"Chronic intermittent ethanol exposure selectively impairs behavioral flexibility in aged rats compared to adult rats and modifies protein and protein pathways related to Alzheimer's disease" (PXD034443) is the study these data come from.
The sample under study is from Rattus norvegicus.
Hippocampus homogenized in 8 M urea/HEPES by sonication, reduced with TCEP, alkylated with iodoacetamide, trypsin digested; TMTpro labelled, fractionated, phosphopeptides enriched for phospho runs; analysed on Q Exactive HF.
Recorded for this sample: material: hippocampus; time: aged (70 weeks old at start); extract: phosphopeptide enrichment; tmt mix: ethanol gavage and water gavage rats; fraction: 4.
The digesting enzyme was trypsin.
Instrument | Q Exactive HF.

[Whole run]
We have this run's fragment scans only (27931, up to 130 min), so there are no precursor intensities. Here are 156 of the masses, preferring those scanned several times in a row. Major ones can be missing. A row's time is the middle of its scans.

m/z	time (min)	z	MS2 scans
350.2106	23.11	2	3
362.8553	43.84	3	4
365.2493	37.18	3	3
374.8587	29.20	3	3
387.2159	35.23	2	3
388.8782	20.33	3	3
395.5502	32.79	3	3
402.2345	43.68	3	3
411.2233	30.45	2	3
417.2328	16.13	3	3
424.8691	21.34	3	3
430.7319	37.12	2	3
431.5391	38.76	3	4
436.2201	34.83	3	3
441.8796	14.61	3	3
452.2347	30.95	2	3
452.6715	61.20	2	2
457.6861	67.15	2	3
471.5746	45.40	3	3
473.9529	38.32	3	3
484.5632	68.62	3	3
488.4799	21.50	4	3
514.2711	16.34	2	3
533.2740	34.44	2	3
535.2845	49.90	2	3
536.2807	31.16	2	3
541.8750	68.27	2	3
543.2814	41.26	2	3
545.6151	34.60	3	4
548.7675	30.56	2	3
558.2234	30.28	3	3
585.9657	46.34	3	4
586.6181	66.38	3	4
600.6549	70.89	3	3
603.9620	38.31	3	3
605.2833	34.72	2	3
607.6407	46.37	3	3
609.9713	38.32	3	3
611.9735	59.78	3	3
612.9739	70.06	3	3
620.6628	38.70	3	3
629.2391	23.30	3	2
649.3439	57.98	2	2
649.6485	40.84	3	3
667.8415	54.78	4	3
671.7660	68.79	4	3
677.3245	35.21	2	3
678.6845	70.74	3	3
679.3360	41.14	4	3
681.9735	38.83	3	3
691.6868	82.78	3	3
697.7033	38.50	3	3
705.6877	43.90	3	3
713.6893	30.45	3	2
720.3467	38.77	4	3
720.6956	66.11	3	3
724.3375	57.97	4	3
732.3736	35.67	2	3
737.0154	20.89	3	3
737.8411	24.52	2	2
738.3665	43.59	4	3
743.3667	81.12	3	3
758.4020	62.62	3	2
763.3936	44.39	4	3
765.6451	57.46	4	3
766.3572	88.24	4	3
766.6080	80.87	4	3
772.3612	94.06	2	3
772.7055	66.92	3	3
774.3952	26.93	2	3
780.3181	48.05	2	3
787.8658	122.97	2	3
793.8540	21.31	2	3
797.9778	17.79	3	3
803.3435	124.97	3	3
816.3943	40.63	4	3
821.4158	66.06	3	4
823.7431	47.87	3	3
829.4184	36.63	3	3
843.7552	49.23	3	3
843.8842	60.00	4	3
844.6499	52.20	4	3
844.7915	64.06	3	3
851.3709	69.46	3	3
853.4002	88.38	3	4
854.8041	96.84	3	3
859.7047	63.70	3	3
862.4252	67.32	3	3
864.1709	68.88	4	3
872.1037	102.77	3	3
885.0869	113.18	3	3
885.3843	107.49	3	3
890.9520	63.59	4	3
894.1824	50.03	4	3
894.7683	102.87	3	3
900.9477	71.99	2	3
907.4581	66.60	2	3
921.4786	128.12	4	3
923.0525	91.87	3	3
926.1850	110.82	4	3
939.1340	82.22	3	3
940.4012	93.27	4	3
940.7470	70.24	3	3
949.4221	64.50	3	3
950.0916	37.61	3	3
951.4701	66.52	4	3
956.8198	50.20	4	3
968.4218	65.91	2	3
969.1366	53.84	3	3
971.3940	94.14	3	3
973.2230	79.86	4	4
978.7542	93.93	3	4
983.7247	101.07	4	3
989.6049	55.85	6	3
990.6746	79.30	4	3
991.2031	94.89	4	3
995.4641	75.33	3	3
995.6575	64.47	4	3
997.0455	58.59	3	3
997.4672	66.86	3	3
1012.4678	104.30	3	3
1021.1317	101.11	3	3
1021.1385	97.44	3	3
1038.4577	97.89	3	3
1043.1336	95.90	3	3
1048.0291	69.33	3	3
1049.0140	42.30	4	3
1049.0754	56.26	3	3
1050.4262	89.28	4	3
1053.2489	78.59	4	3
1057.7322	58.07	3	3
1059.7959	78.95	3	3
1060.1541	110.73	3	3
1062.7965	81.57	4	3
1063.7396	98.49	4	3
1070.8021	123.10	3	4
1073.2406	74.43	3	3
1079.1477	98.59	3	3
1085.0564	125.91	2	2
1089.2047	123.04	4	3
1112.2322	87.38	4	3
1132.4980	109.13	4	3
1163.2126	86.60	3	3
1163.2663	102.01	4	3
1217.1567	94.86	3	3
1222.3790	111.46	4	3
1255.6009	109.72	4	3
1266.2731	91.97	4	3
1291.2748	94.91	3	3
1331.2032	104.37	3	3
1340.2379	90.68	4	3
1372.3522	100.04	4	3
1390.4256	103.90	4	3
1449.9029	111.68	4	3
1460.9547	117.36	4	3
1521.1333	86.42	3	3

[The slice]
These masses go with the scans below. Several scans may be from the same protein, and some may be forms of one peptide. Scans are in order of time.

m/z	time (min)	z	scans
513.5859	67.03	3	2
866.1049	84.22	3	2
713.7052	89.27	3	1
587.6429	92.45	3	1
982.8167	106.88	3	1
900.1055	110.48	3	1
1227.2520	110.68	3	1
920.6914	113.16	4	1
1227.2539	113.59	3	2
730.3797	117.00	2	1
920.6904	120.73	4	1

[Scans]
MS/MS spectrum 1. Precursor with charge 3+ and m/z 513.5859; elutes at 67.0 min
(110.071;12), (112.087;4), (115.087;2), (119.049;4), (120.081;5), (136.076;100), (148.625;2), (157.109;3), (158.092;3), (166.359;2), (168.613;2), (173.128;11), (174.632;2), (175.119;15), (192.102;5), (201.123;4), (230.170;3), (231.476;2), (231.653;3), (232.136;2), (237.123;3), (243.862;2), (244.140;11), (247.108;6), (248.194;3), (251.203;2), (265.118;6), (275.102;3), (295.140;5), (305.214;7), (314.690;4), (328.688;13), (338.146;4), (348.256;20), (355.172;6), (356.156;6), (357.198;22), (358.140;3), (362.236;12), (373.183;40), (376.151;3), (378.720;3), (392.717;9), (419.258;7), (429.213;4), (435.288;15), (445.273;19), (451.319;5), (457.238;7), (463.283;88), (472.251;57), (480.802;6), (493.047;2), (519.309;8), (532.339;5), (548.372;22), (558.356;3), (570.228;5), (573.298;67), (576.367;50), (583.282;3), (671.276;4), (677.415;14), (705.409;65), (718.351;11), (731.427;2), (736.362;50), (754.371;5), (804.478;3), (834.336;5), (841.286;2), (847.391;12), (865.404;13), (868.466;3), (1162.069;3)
Peak assignments:
| m/z | ion |
|---|---|
| 175.12 | y1 +R |
| 570.23 | y4 +VES[Phospho] |
| 671.28 | y5 +T |
| 834.34 | y6 +Y |
| 362.24 | b1 +[TMTpro]-G |
| 463.28 | b2 +T |
| 576.37 | b3 +I |
| 705.41 | b4 +E |
| 868.47 | b5 +Y |
| 157.11 | y1-H2O |
| 158.09 | y1-NH3 |
| 244.14 | y2-H3PO4 |
| 373.18 | y3-H3PO4 |
| 472.25 | y4-H3PO4 |
| 573.30 | y5-H3PO4 |
| 736.36 | y6-H3PO4 |
| 865.40 | y7-H3PO4 |
| 445.27 | b2-H2O |
| 558.36 | b3-H2O |
| 435.29 | a2 |
| 548.37 | a3 |
| 677.42 | a4 |
| 173.13 | internal TV-CO |
| 201.12 | internal TV |
| 237.12 | internal YT-CO |
| 247.11 | internal YT-H2O |
| 265.12 | internal YT |
| 112.09 | imm(R-NH3) |
| 136.08 | imm(Y) |
| 305.21 | cleaved tag |
Top hit: [TMTpro]-GTIEYTVES[Phospho]R (99%)
Protein: Oxidation resistance protein 1 (Oxr1, A0A0G2K7Y2)

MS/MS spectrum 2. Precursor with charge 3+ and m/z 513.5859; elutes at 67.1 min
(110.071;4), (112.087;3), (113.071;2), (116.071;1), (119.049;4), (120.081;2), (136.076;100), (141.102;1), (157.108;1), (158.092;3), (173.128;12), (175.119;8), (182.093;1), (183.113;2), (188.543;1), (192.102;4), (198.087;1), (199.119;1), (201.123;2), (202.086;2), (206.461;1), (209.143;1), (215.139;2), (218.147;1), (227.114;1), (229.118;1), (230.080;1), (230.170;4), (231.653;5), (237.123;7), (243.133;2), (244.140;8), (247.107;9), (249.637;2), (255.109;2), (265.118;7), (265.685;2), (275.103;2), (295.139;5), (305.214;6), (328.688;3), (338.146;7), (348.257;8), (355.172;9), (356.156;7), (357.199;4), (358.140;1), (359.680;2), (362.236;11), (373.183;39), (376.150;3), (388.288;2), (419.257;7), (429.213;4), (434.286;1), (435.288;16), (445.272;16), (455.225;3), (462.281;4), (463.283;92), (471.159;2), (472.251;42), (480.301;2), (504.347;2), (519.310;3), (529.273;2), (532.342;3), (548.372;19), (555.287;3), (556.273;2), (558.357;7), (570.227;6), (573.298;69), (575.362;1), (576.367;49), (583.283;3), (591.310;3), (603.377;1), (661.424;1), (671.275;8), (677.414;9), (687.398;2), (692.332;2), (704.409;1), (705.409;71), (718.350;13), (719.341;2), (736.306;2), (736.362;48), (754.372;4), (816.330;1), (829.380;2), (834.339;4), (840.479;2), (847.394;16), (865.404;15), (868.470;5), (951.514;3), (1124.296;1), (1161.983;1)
Same precursor as scan 1 and at about the same time. The peaks in common include scan 1's b2, b3, b4, b5, y1, y4, y5 and y6.
Peak assignments:
| m/z | ion |
|---|---|
| 175.12 | y1 +R |
| 471.16 | y3 +ES[Phospho] |
| 570.23 | y4 +V |
| 671.28 | y5 +T |
| 834.34 | y6 +Y |
| 362.24 | b1 +[TMTpro]-G |
| 463.28 | b2 +T |
| 576.37 | b3 +I |
| 705.41 | b4 +E |
| 868.47 | b5 +Y |
| 157.11 | y1-H2O |
| 158.09 | y1-NH3 |
| 244.14 | y2-H3PO4 |
| 373.18 | y3-H3PO4 |
| 472.25 | y4-H3PO4 |
| 573.30 | y5-H3PO4 |
| 736.36 | y6-H3PO4 |
| 816.33 | y6-H2O |
| 865.40 | y7-H3PO4 |
| 445.27 | b2-H2O |
| 558.36 | b3-H2O |
| 687.40 | b4-H2O |
| 951.51 | b6-H2O |
| 435.29 | a2 |
| 548.37 | a3 |
| 677.41 | a4 |
| 840.48 | a5 |
| 173.13 | internal TV-CO |
| 183.11 | internal TV-H2O |
| 201.12 | internal TV |
| 215.14 | internal TI |
| 229.12 | internal VE |
| 237.12 | internal YT-CO |
| 243.13 | internal IE |
| 247.11 | internal YT-H2O |
| 265.12 | internal YT |
| 112.09 | imm(R-NH3) |
| 136.08 | imm(Y) |
| 305.21 | cleaved tag |
Top hit: [TMTpro]-GTIEYTVES[Phospho]R (99%)
Protein: Oxidation resistance protein 1 (Oxr1, A0A0G2K7Y2)

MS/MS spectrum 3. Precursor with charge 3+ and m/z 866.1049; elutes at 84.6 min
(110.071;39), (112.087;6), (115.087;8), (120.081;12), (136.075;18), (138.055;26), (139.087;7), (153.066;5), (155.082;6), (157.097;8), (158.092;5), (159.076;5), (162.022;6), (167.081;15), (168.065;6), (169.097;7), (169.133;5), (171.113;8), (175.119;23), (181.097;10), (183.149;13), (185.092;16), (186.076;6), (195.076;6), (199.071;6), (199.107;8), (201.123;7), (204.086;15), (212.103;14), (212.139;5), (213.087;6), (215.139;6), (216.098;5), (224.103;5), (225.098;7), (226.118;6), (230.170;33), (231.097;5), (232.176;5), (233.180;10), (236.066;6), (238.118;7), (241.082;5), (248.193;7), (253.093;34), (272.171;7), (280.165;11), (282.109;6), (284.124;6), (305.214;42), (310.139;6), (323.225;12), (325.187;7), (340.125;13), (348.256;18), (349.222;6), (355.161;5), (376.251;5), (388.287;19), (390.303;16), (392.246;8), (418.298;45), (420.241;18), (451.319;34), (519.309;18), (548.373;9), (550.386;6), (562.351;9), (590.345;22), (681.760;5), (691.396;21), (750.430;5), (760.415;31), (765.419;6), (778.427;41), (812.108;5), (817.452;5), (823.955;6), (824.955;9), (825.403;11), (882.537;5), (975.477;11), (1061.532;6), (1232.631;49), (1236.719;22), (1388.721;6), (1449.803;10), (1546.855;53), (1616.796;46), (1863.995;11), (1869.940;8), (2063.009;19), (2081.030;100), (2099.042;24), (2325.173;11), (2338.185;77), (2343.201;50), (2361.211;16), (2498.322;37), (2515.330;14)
Peak assignments:
| m/z | ion |
|---|---|
| 175.12 | y1 +R |
| 272.17 | y2 +P |
| 825.40 | y8 |
| 1232.63 | y12 |
| 1616.80 | y16 |
| 418.30 | b1 +[TMTpro]-L |
| 158.09 | y1-NH3 |
| 1061.53 | y10-NH3 |
| 1869.94 | y19-H3PO4 |
| 2081.03 | y21-H3PO4 |
| 882.54 | b6-H3PO4 |
| 390.30 | a1 |
| 226.12 | internal PGA |
| 284.12 | internal EGP |
| 325.19 | internal PNL |
| 355.16 | internal AEGP |
| 112.09 | imm(R-NH3) |
| 305.21 | cleaved tag |
Top hit: [TMTpro]-LPNLAS[Phospho]PSAEGPPRPC[Carbamidomethyl]PGAAPR (90%)
Protein: Target of myb1 homolog (Chicken) (Tom1, Q5XI21)

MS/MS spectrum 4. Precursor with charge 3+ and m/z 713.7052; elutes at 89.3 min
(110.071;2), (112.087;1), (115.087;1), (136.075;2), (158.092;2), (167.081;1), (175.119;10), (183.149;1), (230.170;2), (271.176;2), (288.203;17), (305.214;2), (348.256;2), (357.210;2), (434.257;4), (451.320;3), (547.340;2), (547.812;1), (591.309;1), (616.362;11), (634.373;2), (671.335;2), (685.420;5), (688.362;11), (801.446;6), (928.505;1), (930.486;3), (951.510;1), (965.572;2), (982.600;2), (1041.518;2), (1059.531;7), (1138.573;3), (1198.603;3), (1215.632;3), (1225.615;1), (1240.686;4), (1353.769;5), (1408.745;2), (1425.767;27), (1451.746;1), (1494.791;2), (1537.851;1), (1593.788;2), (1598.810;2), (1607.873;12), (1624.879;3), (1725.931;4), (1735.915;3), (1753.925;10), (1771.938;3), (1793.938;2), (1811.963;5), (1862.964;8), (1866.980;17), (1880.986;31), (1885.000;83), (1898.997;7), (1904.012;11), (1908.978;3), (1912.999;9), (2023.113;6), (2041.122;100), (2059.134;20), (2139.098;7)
Peak assignments:
| m/z | ion |
|---|---|
| 175.12 | y1 +R |
| 288.20 | y2 +L |
| 591.31 | y5 +SSE |
| 688.36 | y6 +P |
| 801.45 | y7 +L |
| 930.49 | y8 +E |
| 1059.53 | y9 +E |
| 1215.63 | y10 +R |
| 1425.77 | y12 +PI |
| 434.26 | b1 +[TMTpro]-E |
| 547.34 | b2 +L |
| 1451.75 | b9 |
| 158.09 | y1-NH3 |
| 271.18 | y2-NH3 |
| 671.34 | y6-NH3 |
| 1041.52 | y9-H2O |
| 1198.60 | y10-NH3 |
| 1408.75 | y12-NH3 |
| 1494.79 | y13-H3PO4 |
| 1607.87 | y14-H3PO4 |
| 616.36 | b3-H3PO4 |
| 982.60 | b6-H3PO4 |
| 1240.69 | b8-H3PO4 |
| 1353.77 | b9-H3PO4 |
| 1537.85 | b11-H3PO4 |
| 1624.88 | b12-H3PO4 |
| 1753.93 | b13-H3PO4 |
| 2139.10 | prec |
| 112.09 | imm(R-NH3) |
| 305.21 | cleaved tag |
Top hit: [TMTpro]-ELS[Phospho]PIREELPSSELR (99%)
Protein: Oxidation resistance protein 1 (Oxr1, A0A0G2K7Y2)

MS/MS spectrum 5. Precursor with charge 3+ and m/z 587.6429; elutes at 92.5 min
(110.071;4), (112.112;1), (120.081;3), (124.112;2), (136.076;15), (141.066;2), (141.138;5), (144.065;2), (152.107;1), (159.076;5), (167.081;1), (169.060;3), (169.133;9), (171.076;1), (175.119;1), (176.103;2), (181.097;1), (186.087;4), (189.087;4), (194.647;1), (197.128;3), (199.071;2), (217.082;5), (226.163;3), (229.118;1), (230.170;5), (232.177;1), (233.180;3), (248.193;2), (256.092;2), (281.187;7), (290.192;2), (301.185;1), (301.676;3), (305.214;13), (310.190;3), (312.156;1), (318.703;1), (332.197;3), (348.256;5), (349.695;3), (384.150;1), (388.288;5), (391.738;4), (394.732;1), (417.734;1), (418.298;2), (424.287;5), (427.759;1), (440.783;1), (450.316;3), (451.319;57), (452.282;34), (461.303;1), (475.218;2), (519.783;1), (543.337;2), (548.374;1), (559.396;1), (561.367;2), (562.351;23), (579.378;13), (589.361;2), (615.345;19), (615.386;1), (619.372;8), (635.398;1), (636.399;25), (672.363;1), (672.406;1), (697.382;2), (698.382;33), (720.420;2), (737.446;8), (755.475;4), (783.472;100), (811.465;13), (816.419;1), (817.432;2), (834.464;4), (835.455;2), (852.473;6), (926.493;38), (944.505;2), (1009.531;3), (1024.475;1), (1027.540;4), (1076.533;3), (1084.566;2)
Peak assignments:
| m/z | ion |
|---|---|
| 451.32 | y1 +K[TMTpro] |
| 226.16 | y1^2 |
| 579.38 | y2 +Q |
| 290.19 | y2^2 |
| 636.40 | y3 +G |
| 318.70 | y3^2 |
| 737.45 | y4 +T |
| 852.47 | y5 +D |
| 452.28 | b1 +[TMTpro]-F |
| 615.35 | b2 +Y |
| 1024.48 | b5 +T[Phospho]ID |
| 561.37 | y2-H2O |
| 562.35 | y2-NH3 |
| 619.37 | y3-NH3 |
| 310.19 | y3-NH3^2 |
| 720.42 | y4-NH3 |
| 834.46 | y5-H2O |
| 417.73 | y5-H2O^2 |
| 698.38 | b3-H3PO4 |
| 811.47 | b4-H3PO4 |
| 926.49 | b5-H3PO4 |
| 1027.54 | b6-H3PO4 |
| 1084.57 | b7-H3PO4 |
| 424.29 | a1 |
| 141.07 | internal TG-H2O |
| 159.08 | internal TG |
| 186.09 | internal GQ |
| 189.09 | internal DT-CO |
| 199.07 | internal DT-H2O |
| 217.08 | internal DT |
| 229.12 | internal ID |
| 120.08 | imm(F) |
| 136.08 | imm(Y) |
| 305.21 | cleaved tag |
Top hit: [TMTpro]-FYT[Phospho]IDTGQK[TMTpro] (99%)
Protein: Oxidation resistance protein 1 (Oxr1, A0A0G2K7Y2)

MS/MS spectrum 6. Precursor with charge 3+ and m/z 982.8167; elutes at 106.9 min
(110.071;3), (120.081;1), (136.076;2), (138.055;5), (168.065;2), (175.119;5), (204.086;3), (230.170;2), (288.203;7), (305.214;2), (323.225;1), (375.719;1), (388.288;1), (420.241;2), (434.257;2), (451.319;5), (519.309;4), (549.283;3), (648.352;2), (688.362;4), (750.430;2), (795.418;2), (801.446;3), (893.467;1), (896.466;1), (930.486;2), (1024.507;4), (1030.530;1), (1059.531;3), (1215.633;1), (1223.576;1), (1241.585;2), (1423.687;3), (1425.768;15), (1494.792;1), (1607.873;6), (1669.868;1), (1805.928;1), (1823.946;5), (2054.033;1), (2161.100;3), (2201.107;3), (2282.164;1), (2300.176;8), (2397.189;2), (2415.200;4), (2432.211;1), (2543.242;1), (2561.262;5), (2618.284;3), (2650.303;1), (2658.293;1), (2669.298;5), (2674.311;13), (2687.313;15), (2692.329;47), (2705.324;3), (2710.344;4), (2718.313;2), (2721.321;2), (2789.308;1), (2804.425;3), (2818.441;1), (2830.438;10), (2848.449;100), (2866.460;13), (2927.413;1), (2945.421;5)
Relative to scan 4, this peptide measures about 807.33 Da heavier. Shared peaks include scan 4's y1, y2, y6, y7, y8, y9, y10 and y12.
Peak assignments:
| m/z | ion |
|---|---|
| 175.12 | y1 +R |
| 288.20 | y2 +L |
| 688.36 | y6 |
| 801.45 | y7 +L |
| 930.49 | y8 +E |
| 1059.53 | y9 +E |
| 1215.63 | y10 +R |
| 1425.77 | y12 +PI |
| 434.26 | b1 +[TMTpro]-E |
| 549.28 | b2 +D |
| 648.35 | b3 +V |
| 795.42 | b4 +F |
| 896.47 | b5 +T |
| 1241.59 | b8 +ESE |
| 1494.79 | y13-H3PO4 |
| 1607.87 | y14-H3PO4 |
| 1823.95 | y16-H3PO4 |
| 2054.03 | y18-H3PO4 |
| 2201.11 | y19-H3PO4 |
| 2300.18 | y20-H3PO4 |
| 2415.20 | y21-H3PO4 |
| 1223.58 | b8-H2O |
| 1423.69 | b10-H3PO4 |
| 1024.51 | b15-H3PO4^2 |
| 2161.10 | b16-H3PO4 |
| 2432.21 | b19-H3PO4 |
| 2561.26 | b20-H3PO4 |
| 120.08 | imm(F) |
| 305.21 | cleaved tag |
Top hit: [TMTpro]-EDVFTESELS[Phospho]PIREELPSSELR (99%)
Protein: Oxidation resistance protein 1 (Oxr1, A0A0G2K7Y2)

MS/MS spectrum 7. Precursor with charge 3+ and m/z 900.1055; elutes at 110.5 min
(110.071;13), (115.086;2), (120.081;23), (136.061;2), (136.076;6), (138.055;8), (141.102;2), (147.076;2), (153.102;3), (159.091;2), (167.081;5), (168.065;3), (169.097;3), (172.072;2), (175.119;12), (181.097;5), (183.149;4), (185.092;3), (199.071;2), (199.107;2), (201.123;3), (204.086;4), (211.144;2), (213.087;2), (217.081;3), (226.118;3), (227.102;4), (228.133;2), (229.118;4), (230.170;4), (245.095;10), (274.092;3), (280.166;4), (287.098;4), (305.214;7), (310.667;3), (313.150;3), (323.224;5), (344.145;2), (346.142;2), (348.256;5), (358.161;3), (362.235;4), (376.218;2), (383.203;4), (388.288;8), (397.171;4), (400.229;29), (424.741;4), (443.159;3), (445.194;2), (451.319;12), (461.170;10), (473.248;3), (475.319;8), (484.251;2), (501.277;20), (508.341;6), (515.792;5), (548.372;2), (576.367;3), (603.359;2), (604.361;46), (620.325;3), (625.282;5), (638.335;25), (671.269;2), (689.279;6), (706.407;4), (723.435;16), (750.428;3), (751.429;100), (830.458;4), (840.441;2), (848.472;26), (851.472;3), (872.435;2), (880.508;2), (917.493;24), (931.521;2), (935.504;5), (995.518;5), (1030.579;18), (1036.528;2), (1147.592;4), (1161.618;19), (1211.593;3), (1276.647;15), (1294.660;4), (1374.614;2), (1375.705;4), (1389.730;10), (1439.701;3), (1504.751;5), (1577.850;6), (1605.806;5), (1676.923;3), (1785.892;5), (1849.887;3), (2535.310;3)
Peak assignments:
| m/z | ion |
|---|---|
| 175.12 | y1 +R |
| 400.23 | y3 +PQ |
| 501.28 | y4 +T |
| 638.34 | y5 +H |
| 424.74 | y7^2 +PI |
| 1374.61 | y11 |
| 362.24 | b1 +[TMTpro]-G |
| 475.32 | b2 +L |
| 604.36 | b3 +E |
| 751.43 | b4 +F |
| 995.52 | b6 +PM[Oxidation] |
| 1211.59 | b8 +TD |
| 1439.70 | b10 +LD |
| 383.20 | y3-NH3 |
| 484.25 | y4-NH3 |
| 620.33 | y5-H2O |
| 310.67 | y5-H2O^2 |
| 917.49 | y8-H3PO4 |
| 1030.58 | y9-H3PO4 |
| 515.79 | y9-H3PO4^2 |
| 1161.62 | y10-H3PO4 |
| 1276.65 | y11-H3PO4 |
| 1389.73 | y12-H3PO4 |
| 1504.75 | y13-H3PO4 |
| 1605.81 | y14-H3PO4 |
| 931.52 | b6-CH4SO |
| 1147.59 | b8-CH4SO |
| 1375.71 | b10-CH4SO |
| 1849.89 | b14-H3PO4 |
| 576.37 | a3 |
| 723.44 | a4 |
| 181.10 | internal TP-H2O |
| 183.15 | internal PI-CO |
| 199.07 | internal TD-H2O |
| 199.11 | internal TP |
| 201.12 | internal DL-CO |
| 211.14 | internal PI |
| 217.08 | internal TD |
| 226.12 | internal PQ |
| 229.12 | internal DL |
| 245.10 | internal PM[Oxidation] |
| 344.15 | internal DLD |
| 346.14 | internal PM[Oxidation]T |
| 445.19 | internal TDLD |
| 461.17 | internal PM[Oxidation]TD |
| 689.28 | internal PM[Oxidation]TDLD |
| 110.07 | imm(H) |
| 120.08 | imm(F) |
| 305.21 | cleaved tag |
Top hit: [TMTpro]-GLEFPM[Oxidation]TDLDMLS[Phospho]PIHTPQR (98%)
Protein: Target of myb1 homolog (Chicken) (Tom1, Q5XI21)

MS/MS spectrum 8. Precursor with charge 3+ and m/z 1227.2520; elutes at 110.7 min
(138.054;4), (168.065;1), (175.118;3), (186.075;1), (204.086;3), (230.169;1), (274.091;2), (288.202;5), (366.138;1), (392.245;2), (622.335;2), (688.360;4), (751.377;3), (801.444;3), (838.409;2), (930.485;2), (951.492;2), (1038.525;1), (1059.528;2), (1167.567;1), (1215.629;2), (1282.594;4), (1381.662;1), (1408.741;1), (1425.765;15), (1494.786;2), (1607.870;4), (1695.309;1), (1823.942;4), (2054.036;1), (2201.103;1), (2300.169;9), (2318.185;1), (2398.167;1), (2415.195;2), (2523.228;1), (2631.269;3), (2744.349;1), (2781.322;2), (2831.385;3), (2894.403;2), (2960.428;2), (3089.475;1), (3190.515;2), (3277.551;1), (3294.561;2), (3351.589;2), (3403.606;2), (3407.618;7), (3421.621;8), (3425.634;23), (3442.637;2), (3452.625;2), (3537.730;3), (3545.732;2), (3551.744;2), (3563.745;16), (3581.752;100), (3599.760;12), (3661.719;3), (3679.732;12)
Against scan 6, the neutral mass is about 733.31 Da heavier. The peaks in common include scan 6's y1, y2, y6, y7, y8, y9, y10 and y12. Moved by the same mass: scan 6's b1 to 1167.57 (b8 here), b2 to 1282.59 (b9 here), b3 to 1381.66 (b10 here).
Peak assignments:
| m/z | ion |
|---|---|
| 175.12 | y1 +R |
| 288.20 | y2 +L |
| 688.36 | y6 |
| 801.44 | y7 +L |
| 930.49 | y8 +E |
| 1059.53 | y9 +E |
| 1215.63 | y10 +R |
| 1425.77 | y12 +PI |
| 392.25 | b1 +[TMTpro]-S |
| 622.34 | b3 +TE |
| 751.38 | b4 +E |
| 838.41 | b5 +S |
| 951.49 | b6 +L |
| 1038.53 | b7 +S |
| 1167.57 | b8 +E |
| 1282.59 | b9 +D |
| 1381.66 | b10 +V |
| 1408.74 | y12-NH3 |
| 1494.79 | y13-H3PO4 |
| 1607.87 | y14-H3PO4 |
| 1823.94 | y16-H3PO4 |
| 2054.04 | y18-H3PO4 |
| 2201.10 | y19-H3PO4 |
| 2300.17 | y20-H3PO4 |
| 2415.20 | y21-H3PO4 |
| 2631.27 | y23-H3PO4 |
| 2744.35 | y24-H3PO4 |
| 2831.39 | y25-H3PO4 |
| 2960.43 | y26-H3PO4 |
| 3190.52 | y28-H3PO4 |
| 2523.23 | b20-H3PO4 |
| 2781.32 | b22-H3PO4 |
| 2894.40 | b23-H3PO4 |
| 3294.56 | b27-H3PO4 |
| 3407.62 | b28-H3PO4 |
| 3679.73 | prec |
Top hit: [TMTpro]-STEESLSEDVFTESELS[Phospho]PIREELPSSELR (98%)
Protein: Oxidation resistance protein 1 (Oxr1, A0A0G2K7Y2)

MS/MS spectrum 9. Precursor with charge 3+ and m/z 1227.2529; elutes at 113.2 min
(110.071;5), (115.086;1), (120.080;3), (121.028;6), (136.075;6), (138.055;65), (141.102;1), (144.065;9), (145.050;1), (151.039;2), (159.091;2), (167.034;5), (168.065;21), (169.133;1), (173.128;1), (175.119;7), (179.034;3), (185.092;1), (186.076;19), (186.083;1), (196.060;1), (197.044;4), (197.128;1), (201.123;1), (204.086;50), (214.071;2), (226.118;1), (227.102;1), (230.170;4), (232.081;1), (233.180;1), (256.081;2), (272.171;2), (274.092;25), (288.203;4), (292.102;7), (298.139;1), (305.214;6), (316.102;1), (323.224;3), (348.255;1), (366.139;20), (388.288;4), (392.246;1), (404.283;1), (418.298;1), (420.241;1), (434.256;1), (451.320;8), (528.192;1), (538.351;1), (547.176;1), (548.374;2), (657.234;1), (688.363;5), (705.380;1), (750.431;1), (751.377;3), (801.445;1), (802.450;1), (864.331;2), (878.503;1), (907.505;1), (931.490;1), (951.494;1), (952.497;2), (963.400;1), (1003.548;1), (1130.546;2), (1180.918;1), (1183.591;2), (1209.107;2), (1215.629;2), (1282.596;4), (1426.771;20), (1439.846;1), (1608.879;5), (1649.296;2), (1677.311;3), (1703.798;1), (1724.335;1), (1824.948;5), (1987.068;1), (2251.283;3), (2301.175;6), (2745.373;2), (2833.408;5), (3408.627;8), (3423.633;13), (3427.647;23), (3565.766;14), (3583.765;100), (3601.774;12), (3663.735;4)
Peak assignments:
| m/z | ion |
|---|---|
| 175.12 | y1 +R |
| 288.20 | y2 +L |
| 688.36 | y6 |
| 801.45 | y7 +L |
| 1215.63 | y10 +REE |
| 392.25 | b1 +[TMTpro]-S |
| 751.38 | b4 +TEE |
| 951.49 | b6 +SL |
| 1282.60 | b9 +SED |
| 120.08 | imm(F) |
| 305.21 | cleaved tag |
Top hit: [TMTpro]-STEESLSEDVFT[Phospho]ESELSPIREELPSSELR (35%); or [TMTpro]-STEESLSEDVFTESELS[Phospho]PIREELPSSELR (20%); or [TMTpro]-STEESLSEDVFTES[Phospho]ELSPIREELPSSELR (20%); or [TMTpro]-STEESLS[Phospho]EDVFTESELSPIREELPSSELR (10%)
Protein: Oxidation resistance protein 1 (Oxr1, A0A0G2K7Y2)

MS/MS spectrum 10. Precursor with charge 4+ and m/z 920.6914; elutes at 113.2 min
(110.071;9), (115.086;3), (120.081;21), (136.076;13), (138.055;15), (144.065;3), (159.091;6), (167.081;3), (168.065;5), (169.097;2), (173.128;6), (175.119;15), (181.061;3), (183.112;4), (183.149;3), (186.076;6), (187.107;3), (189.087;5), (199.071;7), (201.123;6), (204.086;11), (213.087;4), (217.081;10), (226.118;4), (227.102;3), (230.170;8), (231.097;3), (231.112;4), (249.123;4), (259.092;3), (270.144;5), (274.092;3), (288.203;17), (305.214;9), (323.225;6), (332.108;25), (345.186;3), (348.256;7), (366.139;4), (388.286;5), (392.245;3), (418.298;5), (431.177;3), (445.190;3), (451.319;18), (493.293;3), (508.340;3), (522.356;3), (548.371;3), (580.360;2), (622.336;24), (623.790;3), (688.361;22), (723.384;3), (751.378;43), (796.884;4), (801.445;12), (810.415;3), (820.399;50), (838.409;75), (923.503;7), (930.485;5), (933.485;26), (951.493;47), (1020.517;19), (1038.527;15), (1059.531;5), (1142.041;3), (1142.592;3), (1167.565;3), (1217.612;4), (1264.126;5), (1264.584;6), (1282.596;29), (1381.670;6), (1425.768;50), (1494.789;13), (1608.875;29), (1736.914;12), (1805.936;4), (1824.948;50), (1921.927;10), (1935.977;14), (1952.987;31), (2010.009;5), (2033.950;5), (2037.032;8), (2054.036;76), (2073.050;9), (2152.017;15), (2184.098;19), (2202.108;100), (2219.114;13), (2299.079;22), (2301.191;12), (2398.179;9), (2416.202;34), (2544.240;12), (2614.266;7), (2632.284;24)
Same neutral mass as scan 8, at another charge, but 2 min later. The peaks in common include that scan's b10, y1, y2, y6, y7, y8, y9 and y12.
Peak assignments:
| m/z | ion |
|---|---|
| 175.12 | y1 +R |
| 288.20 | y2 +L |
| 688.36 | y6 |
| 801.45 | y7 +L |
| 930.49 | y8 +E |
| 1059.53 | y9 +E |
| 1425.77 | y12 +PIR |
| 796.88 | y13^2 +S[Phospho] |
| 1921.93 | y16 +SEL |
| 2152.02 | y18 +TE |
| 2299.08 | y19 +F |
| 392.25 | b1 +[TMTpro]-S |
| 493.29 | b2 +T |
| 622.34 | b3 +E |
| 751.38 | b4 +E |
| 838.41 | b5 +S |
| 951.49 | b6 +L |
| 1038.53 | b7 +S |
| 1167.57 | b8 +E |
| 1282.60 | b9 +D |
| 1381.67 | b10 +V |
| 1494.79 | y13-H3PO4 |
| 1736.91 | y15-H3PO4 |
| 1952.99 | y17-H3PO4 |
| 2033.95 | y17-NH3 |
| 2054.04 | y18-H3PO4 |
| 2544.24 | y22-H3PO4 |
| 820.40 | b5-H2O |
| 933.49 | b6-H2O |
| 1020.52 | b7-H2O |
| 1264.58 | b9-H2O |
| 723.38 | a4 |
| 810.42 | a5 |
| 923.50 | a6 |
| 173.13 | internal SL-CO |
| 183.11 | internal SL-H2O |
| 189.09 | internal ES-CO |
| 199.07 | internal ES-H2O |
| 201.12 | internal SL |
| 213.09 | internal TE-H2O |
| 217.08 | internal ES |
| 231.10 | internal TE |
| 231.11 | internal FT-H2O |
| 249.12 | internal FT |
| 259.09 | internal EE |
| 332.11 | internal SED |
| 431.18 | internal SEDV |
| 445.19 | internal LSED |
| 120.08 | imm(F) |
| 305.21 | cleaved tag |
Top hit: [TMTpro]-STEESLSEDVFTESELS[Phospho]PIREELPSSELR (98%)
Protein: Oxidation resistance protein 1 (Oxr1, A0A0G2K7Y2)

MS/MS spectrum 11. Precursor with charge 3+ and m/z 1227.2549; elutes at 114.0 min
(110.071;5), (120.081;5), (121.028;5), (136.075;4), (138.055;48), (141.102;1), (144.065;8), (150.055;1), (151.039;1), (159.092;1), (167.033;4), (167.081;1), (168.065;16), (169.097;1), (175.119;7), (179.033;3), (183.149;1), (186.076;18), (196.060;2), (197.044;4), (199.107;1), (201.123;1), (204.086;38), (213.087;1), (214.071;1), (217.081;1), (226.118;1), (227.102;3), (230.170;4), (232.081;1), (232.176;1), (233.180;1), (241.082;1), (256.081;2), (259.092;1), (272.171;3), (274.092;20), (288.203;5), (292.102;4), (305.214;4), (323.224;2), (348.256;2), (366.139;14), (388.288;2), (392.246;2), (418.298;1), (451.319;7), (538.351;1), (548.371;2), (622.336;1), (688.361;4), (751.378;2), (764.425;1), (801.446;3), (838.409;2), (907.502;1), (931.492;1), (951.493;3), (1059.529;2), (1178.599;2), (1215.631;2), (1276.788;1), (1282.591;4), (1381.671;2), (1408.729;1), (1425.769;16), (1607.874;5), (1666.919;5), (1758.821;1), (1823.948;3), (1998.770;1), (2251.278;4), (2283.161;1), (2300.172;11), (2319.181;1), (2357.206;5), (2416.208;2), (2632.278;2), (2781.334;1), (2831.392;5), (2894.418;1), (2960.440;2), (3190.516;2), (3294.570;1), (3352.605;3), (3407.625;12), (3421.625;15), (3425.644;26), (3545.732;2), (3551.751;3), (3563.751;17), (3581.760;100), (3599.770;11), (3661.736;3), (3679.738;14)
The same neutral mass as scan 10, in a different charge state. The peaks in common include scan 10's b9, b10, y1, y2, y6, y7, y9 and y12.
Peak assignments:
| m/z | ion |
|---|---|
| 175.12 | y1 +R |
| 288.20 | y2 +L |
| 688.36 | y6 |
| 801.45 | y7 +L |
| 1059.53 | y9 +EE |
| 1215.63 | y10 +R |
| 1425.77 | y12 +PI |
| 392.25 | b1 +[TMTpro]-S |
| 622.34 | b3 +TE |
| 751.38 | b4 +E |
| 838.41 | b5 +S |
| 951.49 | b6 +L |
| 1282.59 | b9 +SED |
| 1381.67 | b10 +V |
| 1758.82 | b13 +FTE |
| 1408.73 | y12-NH3 |
| 1607.87 | y14-H3PO4 |
| 1823.95 | y16-H3PO4 |
| 2300.17 | y20-H3PO4 |
| 2831.39 | y25-H3PO4 |
| 2960.44 | y26-H3PO4 |
| 3190.52 | y28-H3PO4 |
| 2781.33 | b22-H3PO4 |
| 2894.42 | b23-H3PO4 |
| 3294.57 | b27-H3PO4 |
| 3407.63 | b28-H3PO4 |
| 3679.74 | prec |
| 120.08 | imm(F) |
| 305.21 | cleaved tag |
Top hit: [TMTpro]-STEESLSEDVFTESELS[Phospho]PIREELPSSELR (95%)
Protein: Oxidation resistance protein 1 (Oxr1, A0A0G2K7Y2)

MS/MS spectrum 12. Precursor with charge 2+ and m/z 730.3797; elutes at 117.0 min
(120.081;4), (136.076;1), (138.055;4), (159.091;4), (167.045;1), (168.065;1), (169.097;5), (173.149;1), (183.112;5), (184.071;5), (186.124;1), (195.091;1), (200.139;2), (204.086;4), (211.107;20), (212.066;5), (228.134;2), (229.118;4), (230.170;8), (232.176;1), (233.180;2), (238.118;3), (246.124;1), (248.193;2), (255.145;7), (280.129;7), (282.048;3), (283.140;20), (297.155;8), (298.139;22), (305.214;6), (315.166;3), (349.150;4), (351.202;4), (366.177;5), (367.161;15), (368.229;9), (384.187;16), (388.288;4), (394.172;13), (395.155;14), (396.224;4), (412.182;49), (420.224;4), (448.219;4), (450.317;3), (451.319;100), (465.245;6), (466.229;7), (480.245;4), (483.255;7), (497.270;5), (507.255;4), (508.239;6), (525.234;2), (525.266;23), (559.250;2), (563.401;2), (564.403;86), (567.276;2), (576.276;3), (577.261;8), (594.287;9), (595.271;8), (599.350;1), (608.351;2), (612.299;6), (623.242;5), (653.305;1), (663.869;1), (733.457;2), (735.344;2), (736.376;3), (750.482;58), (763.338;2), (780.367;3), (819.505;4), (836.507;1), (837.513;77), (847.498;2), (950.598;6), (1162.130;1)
Peak assignments:
| m/z | ion |
|---|---|
| 451.32 | y1 +K[TMTpro] |
| 564.40 | y2 +L |
| 750.48 | y3 +W |
| 837.51 | y4 +S |
| 950.60 | y5 +L |
| 229.12 | b2 +[Acetyl]-SV |
| 623.24 | b5 +S[Phospho]NL |
| 733.46 | y3-NH3 |
| 819.51 | y4-H2O |
| 211.11 | b2-H2O |
| 298.14 | b3-H3PO4 |
| 412.18 | b4-H3PO4 |
| 525.27 | b5-H3PO4 |
| 612.30 | b6-H3PO4 |
| 200.14 | internal NL-CO |
| 228.13 | internal NL |
| 282.05 | internal S[Phospho]N |
| 297.16 | internal NLS-H2O |
| 315.17 | internal NLS |
| 159.09 | imm(W) |
| 305.21 | cleaved tag |
Top hit: [Acetyl]-SVS[Phospho]NLSWLK[TMTpro] (98%)
Protein: Oxidation resistance protein 1 (Oxr1, A0A0G2K7Y2)

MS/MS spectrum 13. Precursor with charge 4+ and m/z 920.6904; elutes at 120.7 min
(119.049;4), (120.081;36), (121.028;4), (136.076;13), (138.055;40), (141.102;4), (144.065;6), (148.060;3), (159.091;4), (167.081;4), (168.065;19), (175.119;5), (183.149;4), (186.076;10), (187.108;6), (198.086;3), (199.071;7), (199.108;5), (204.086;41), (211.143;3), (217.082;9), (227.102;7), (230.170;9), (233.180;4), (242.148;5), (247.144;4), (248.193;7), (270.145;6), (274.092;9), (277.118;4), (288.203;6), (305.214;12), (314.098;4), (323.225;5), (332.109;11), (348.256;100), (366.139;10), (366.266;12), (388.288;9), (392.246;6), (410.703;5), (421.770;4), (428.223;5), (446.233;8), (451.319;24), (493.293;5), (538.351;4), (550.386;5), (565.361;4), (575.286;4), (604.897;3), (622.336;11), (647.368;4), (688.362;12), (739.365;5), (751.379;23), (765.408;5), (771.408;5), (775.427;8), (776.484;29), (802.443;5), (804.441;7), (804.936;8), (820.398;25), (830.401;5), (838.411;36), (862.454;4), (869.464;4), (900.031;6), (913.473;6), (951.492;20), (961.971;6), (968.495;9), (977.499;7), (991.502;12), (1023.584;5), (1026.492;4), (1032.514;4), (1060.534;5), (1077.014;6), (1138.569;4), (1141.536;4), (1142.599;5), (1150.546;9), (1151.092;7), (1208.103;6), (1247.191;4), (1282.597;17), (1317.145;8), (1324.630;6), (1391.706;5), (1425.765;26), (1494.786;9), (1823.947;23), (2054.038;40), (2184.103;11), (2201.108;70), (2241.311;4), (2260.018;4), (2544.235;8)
Same neutral mass as scan 8, in a different charge state, but 10 min later. The peaks in common include scan 8's b4, b5, b6, b9, y1, y2, y6 and y12.
Peak assignments:
| m/z | ion |
|---|---|
| 175.12 | y1 +R |
| 288.20 | y2 +L |
| 688.36 | y6 |
| 1425.77 | y12 |
| 392.25 | b1 +[TMTpro]-S |
| 493.29 | b2 +T |
| 622.34 | b3 +E |
| 751.38 | b4 +E |
| 838.41 | b5 +S |
| 951.49 | b6 +L |
| 1282.60 | b9 +SED |
| 1494.79 | y13-H3PO4 |
| 804.44 | y14-H3PO4^2 |
| 1823.95 | y16-H3PO4 |
| 2054.04 | y18-H3PO4 |
| 2201.11 | y19-H3PO4 |
| 1141.54 | y19-NH3^2 |
| 1208.10 | y21-H3PO4^2 |
| 2544.24 | y22-H3PO4 |
| 820.40 | b5-H2O |
| 314.10 | internal SED-H2O |
| 332.11 | internal SED |
| 120.08 | imm(F) |
| 305.21 | cleaved tag |
| 804.94 | y14-H3PO4^2+i |
Top hit: [TMTpro]-STEESLSEDVFTESELS[Phospho]PIREELPSSELR (98%)
Protein: Oxidation resistance protein 1 (Oxr1, A0A0G2K7Y2)

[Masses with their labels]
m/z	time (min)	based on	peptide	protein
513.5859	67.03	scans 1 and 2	[TMTpro]-GTIEYTVES[Phospho]R	Oxr1
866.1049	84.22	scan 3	[TMTpro]-LPNLAS[Phospho]PSAEGPPRPC[Carbamidomethyl]PGAAPR	Tom1
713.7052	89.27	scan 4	[TMTpro]-ELS[Phospho]PIREELPSSELR	Oxr1
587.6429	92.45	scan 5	[TMTpro]-FYT[Phospho]IDTGQK[TMTpro]	Oxr1
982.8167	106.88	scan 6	[TMTpro]-EDVFTESELS[Phospho]PIREELPSSELR	Oxr1
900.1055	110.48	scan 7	[TMTpro]-GLEFPM[Oxidation]TDLDMLS[Phospho]PIHTPQR	Tom1
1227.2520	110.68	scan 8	[TMTpro]-STEESLSEDVFTESELS[Phospho]PIREELPSSELR	Oxr1
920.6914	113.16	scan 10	[TMTpro]-STEESLSEDVFTESELS[Phospho]PIREELPSSELR	Oxr1
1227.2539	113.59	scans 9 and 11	[TMTpro]-STEESLSEDVFTESELS[Phospho]PIREELPSSELR	Oxr1
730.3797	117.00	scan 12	[Acetyl]-SVS[Phospho]NLSWLK[TMTpro]	Oxr1
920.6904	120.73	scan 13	[TMTpro]-STEESLSEDVFTESELS[Phospho]PIREELPSSELR	Oxr1

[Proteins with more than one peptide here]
- Scans 1, 2, 4, 5, 6, 8, 9, 10, 11, 12 and 13: 6 peptides of Oxidation resistance protein 1 (Oxr1, A0A0G2K7Y2). These scans cover residues 2-10, 70-78, 96-105 and 330-358 of its 873 residues.
- Scans 3 and 7: 2 peptides of Target of myb1 homolog (Chicken) (Tom1, Q5XI21). These scans cover residues 148-167 and 457-478 of its 492 residues.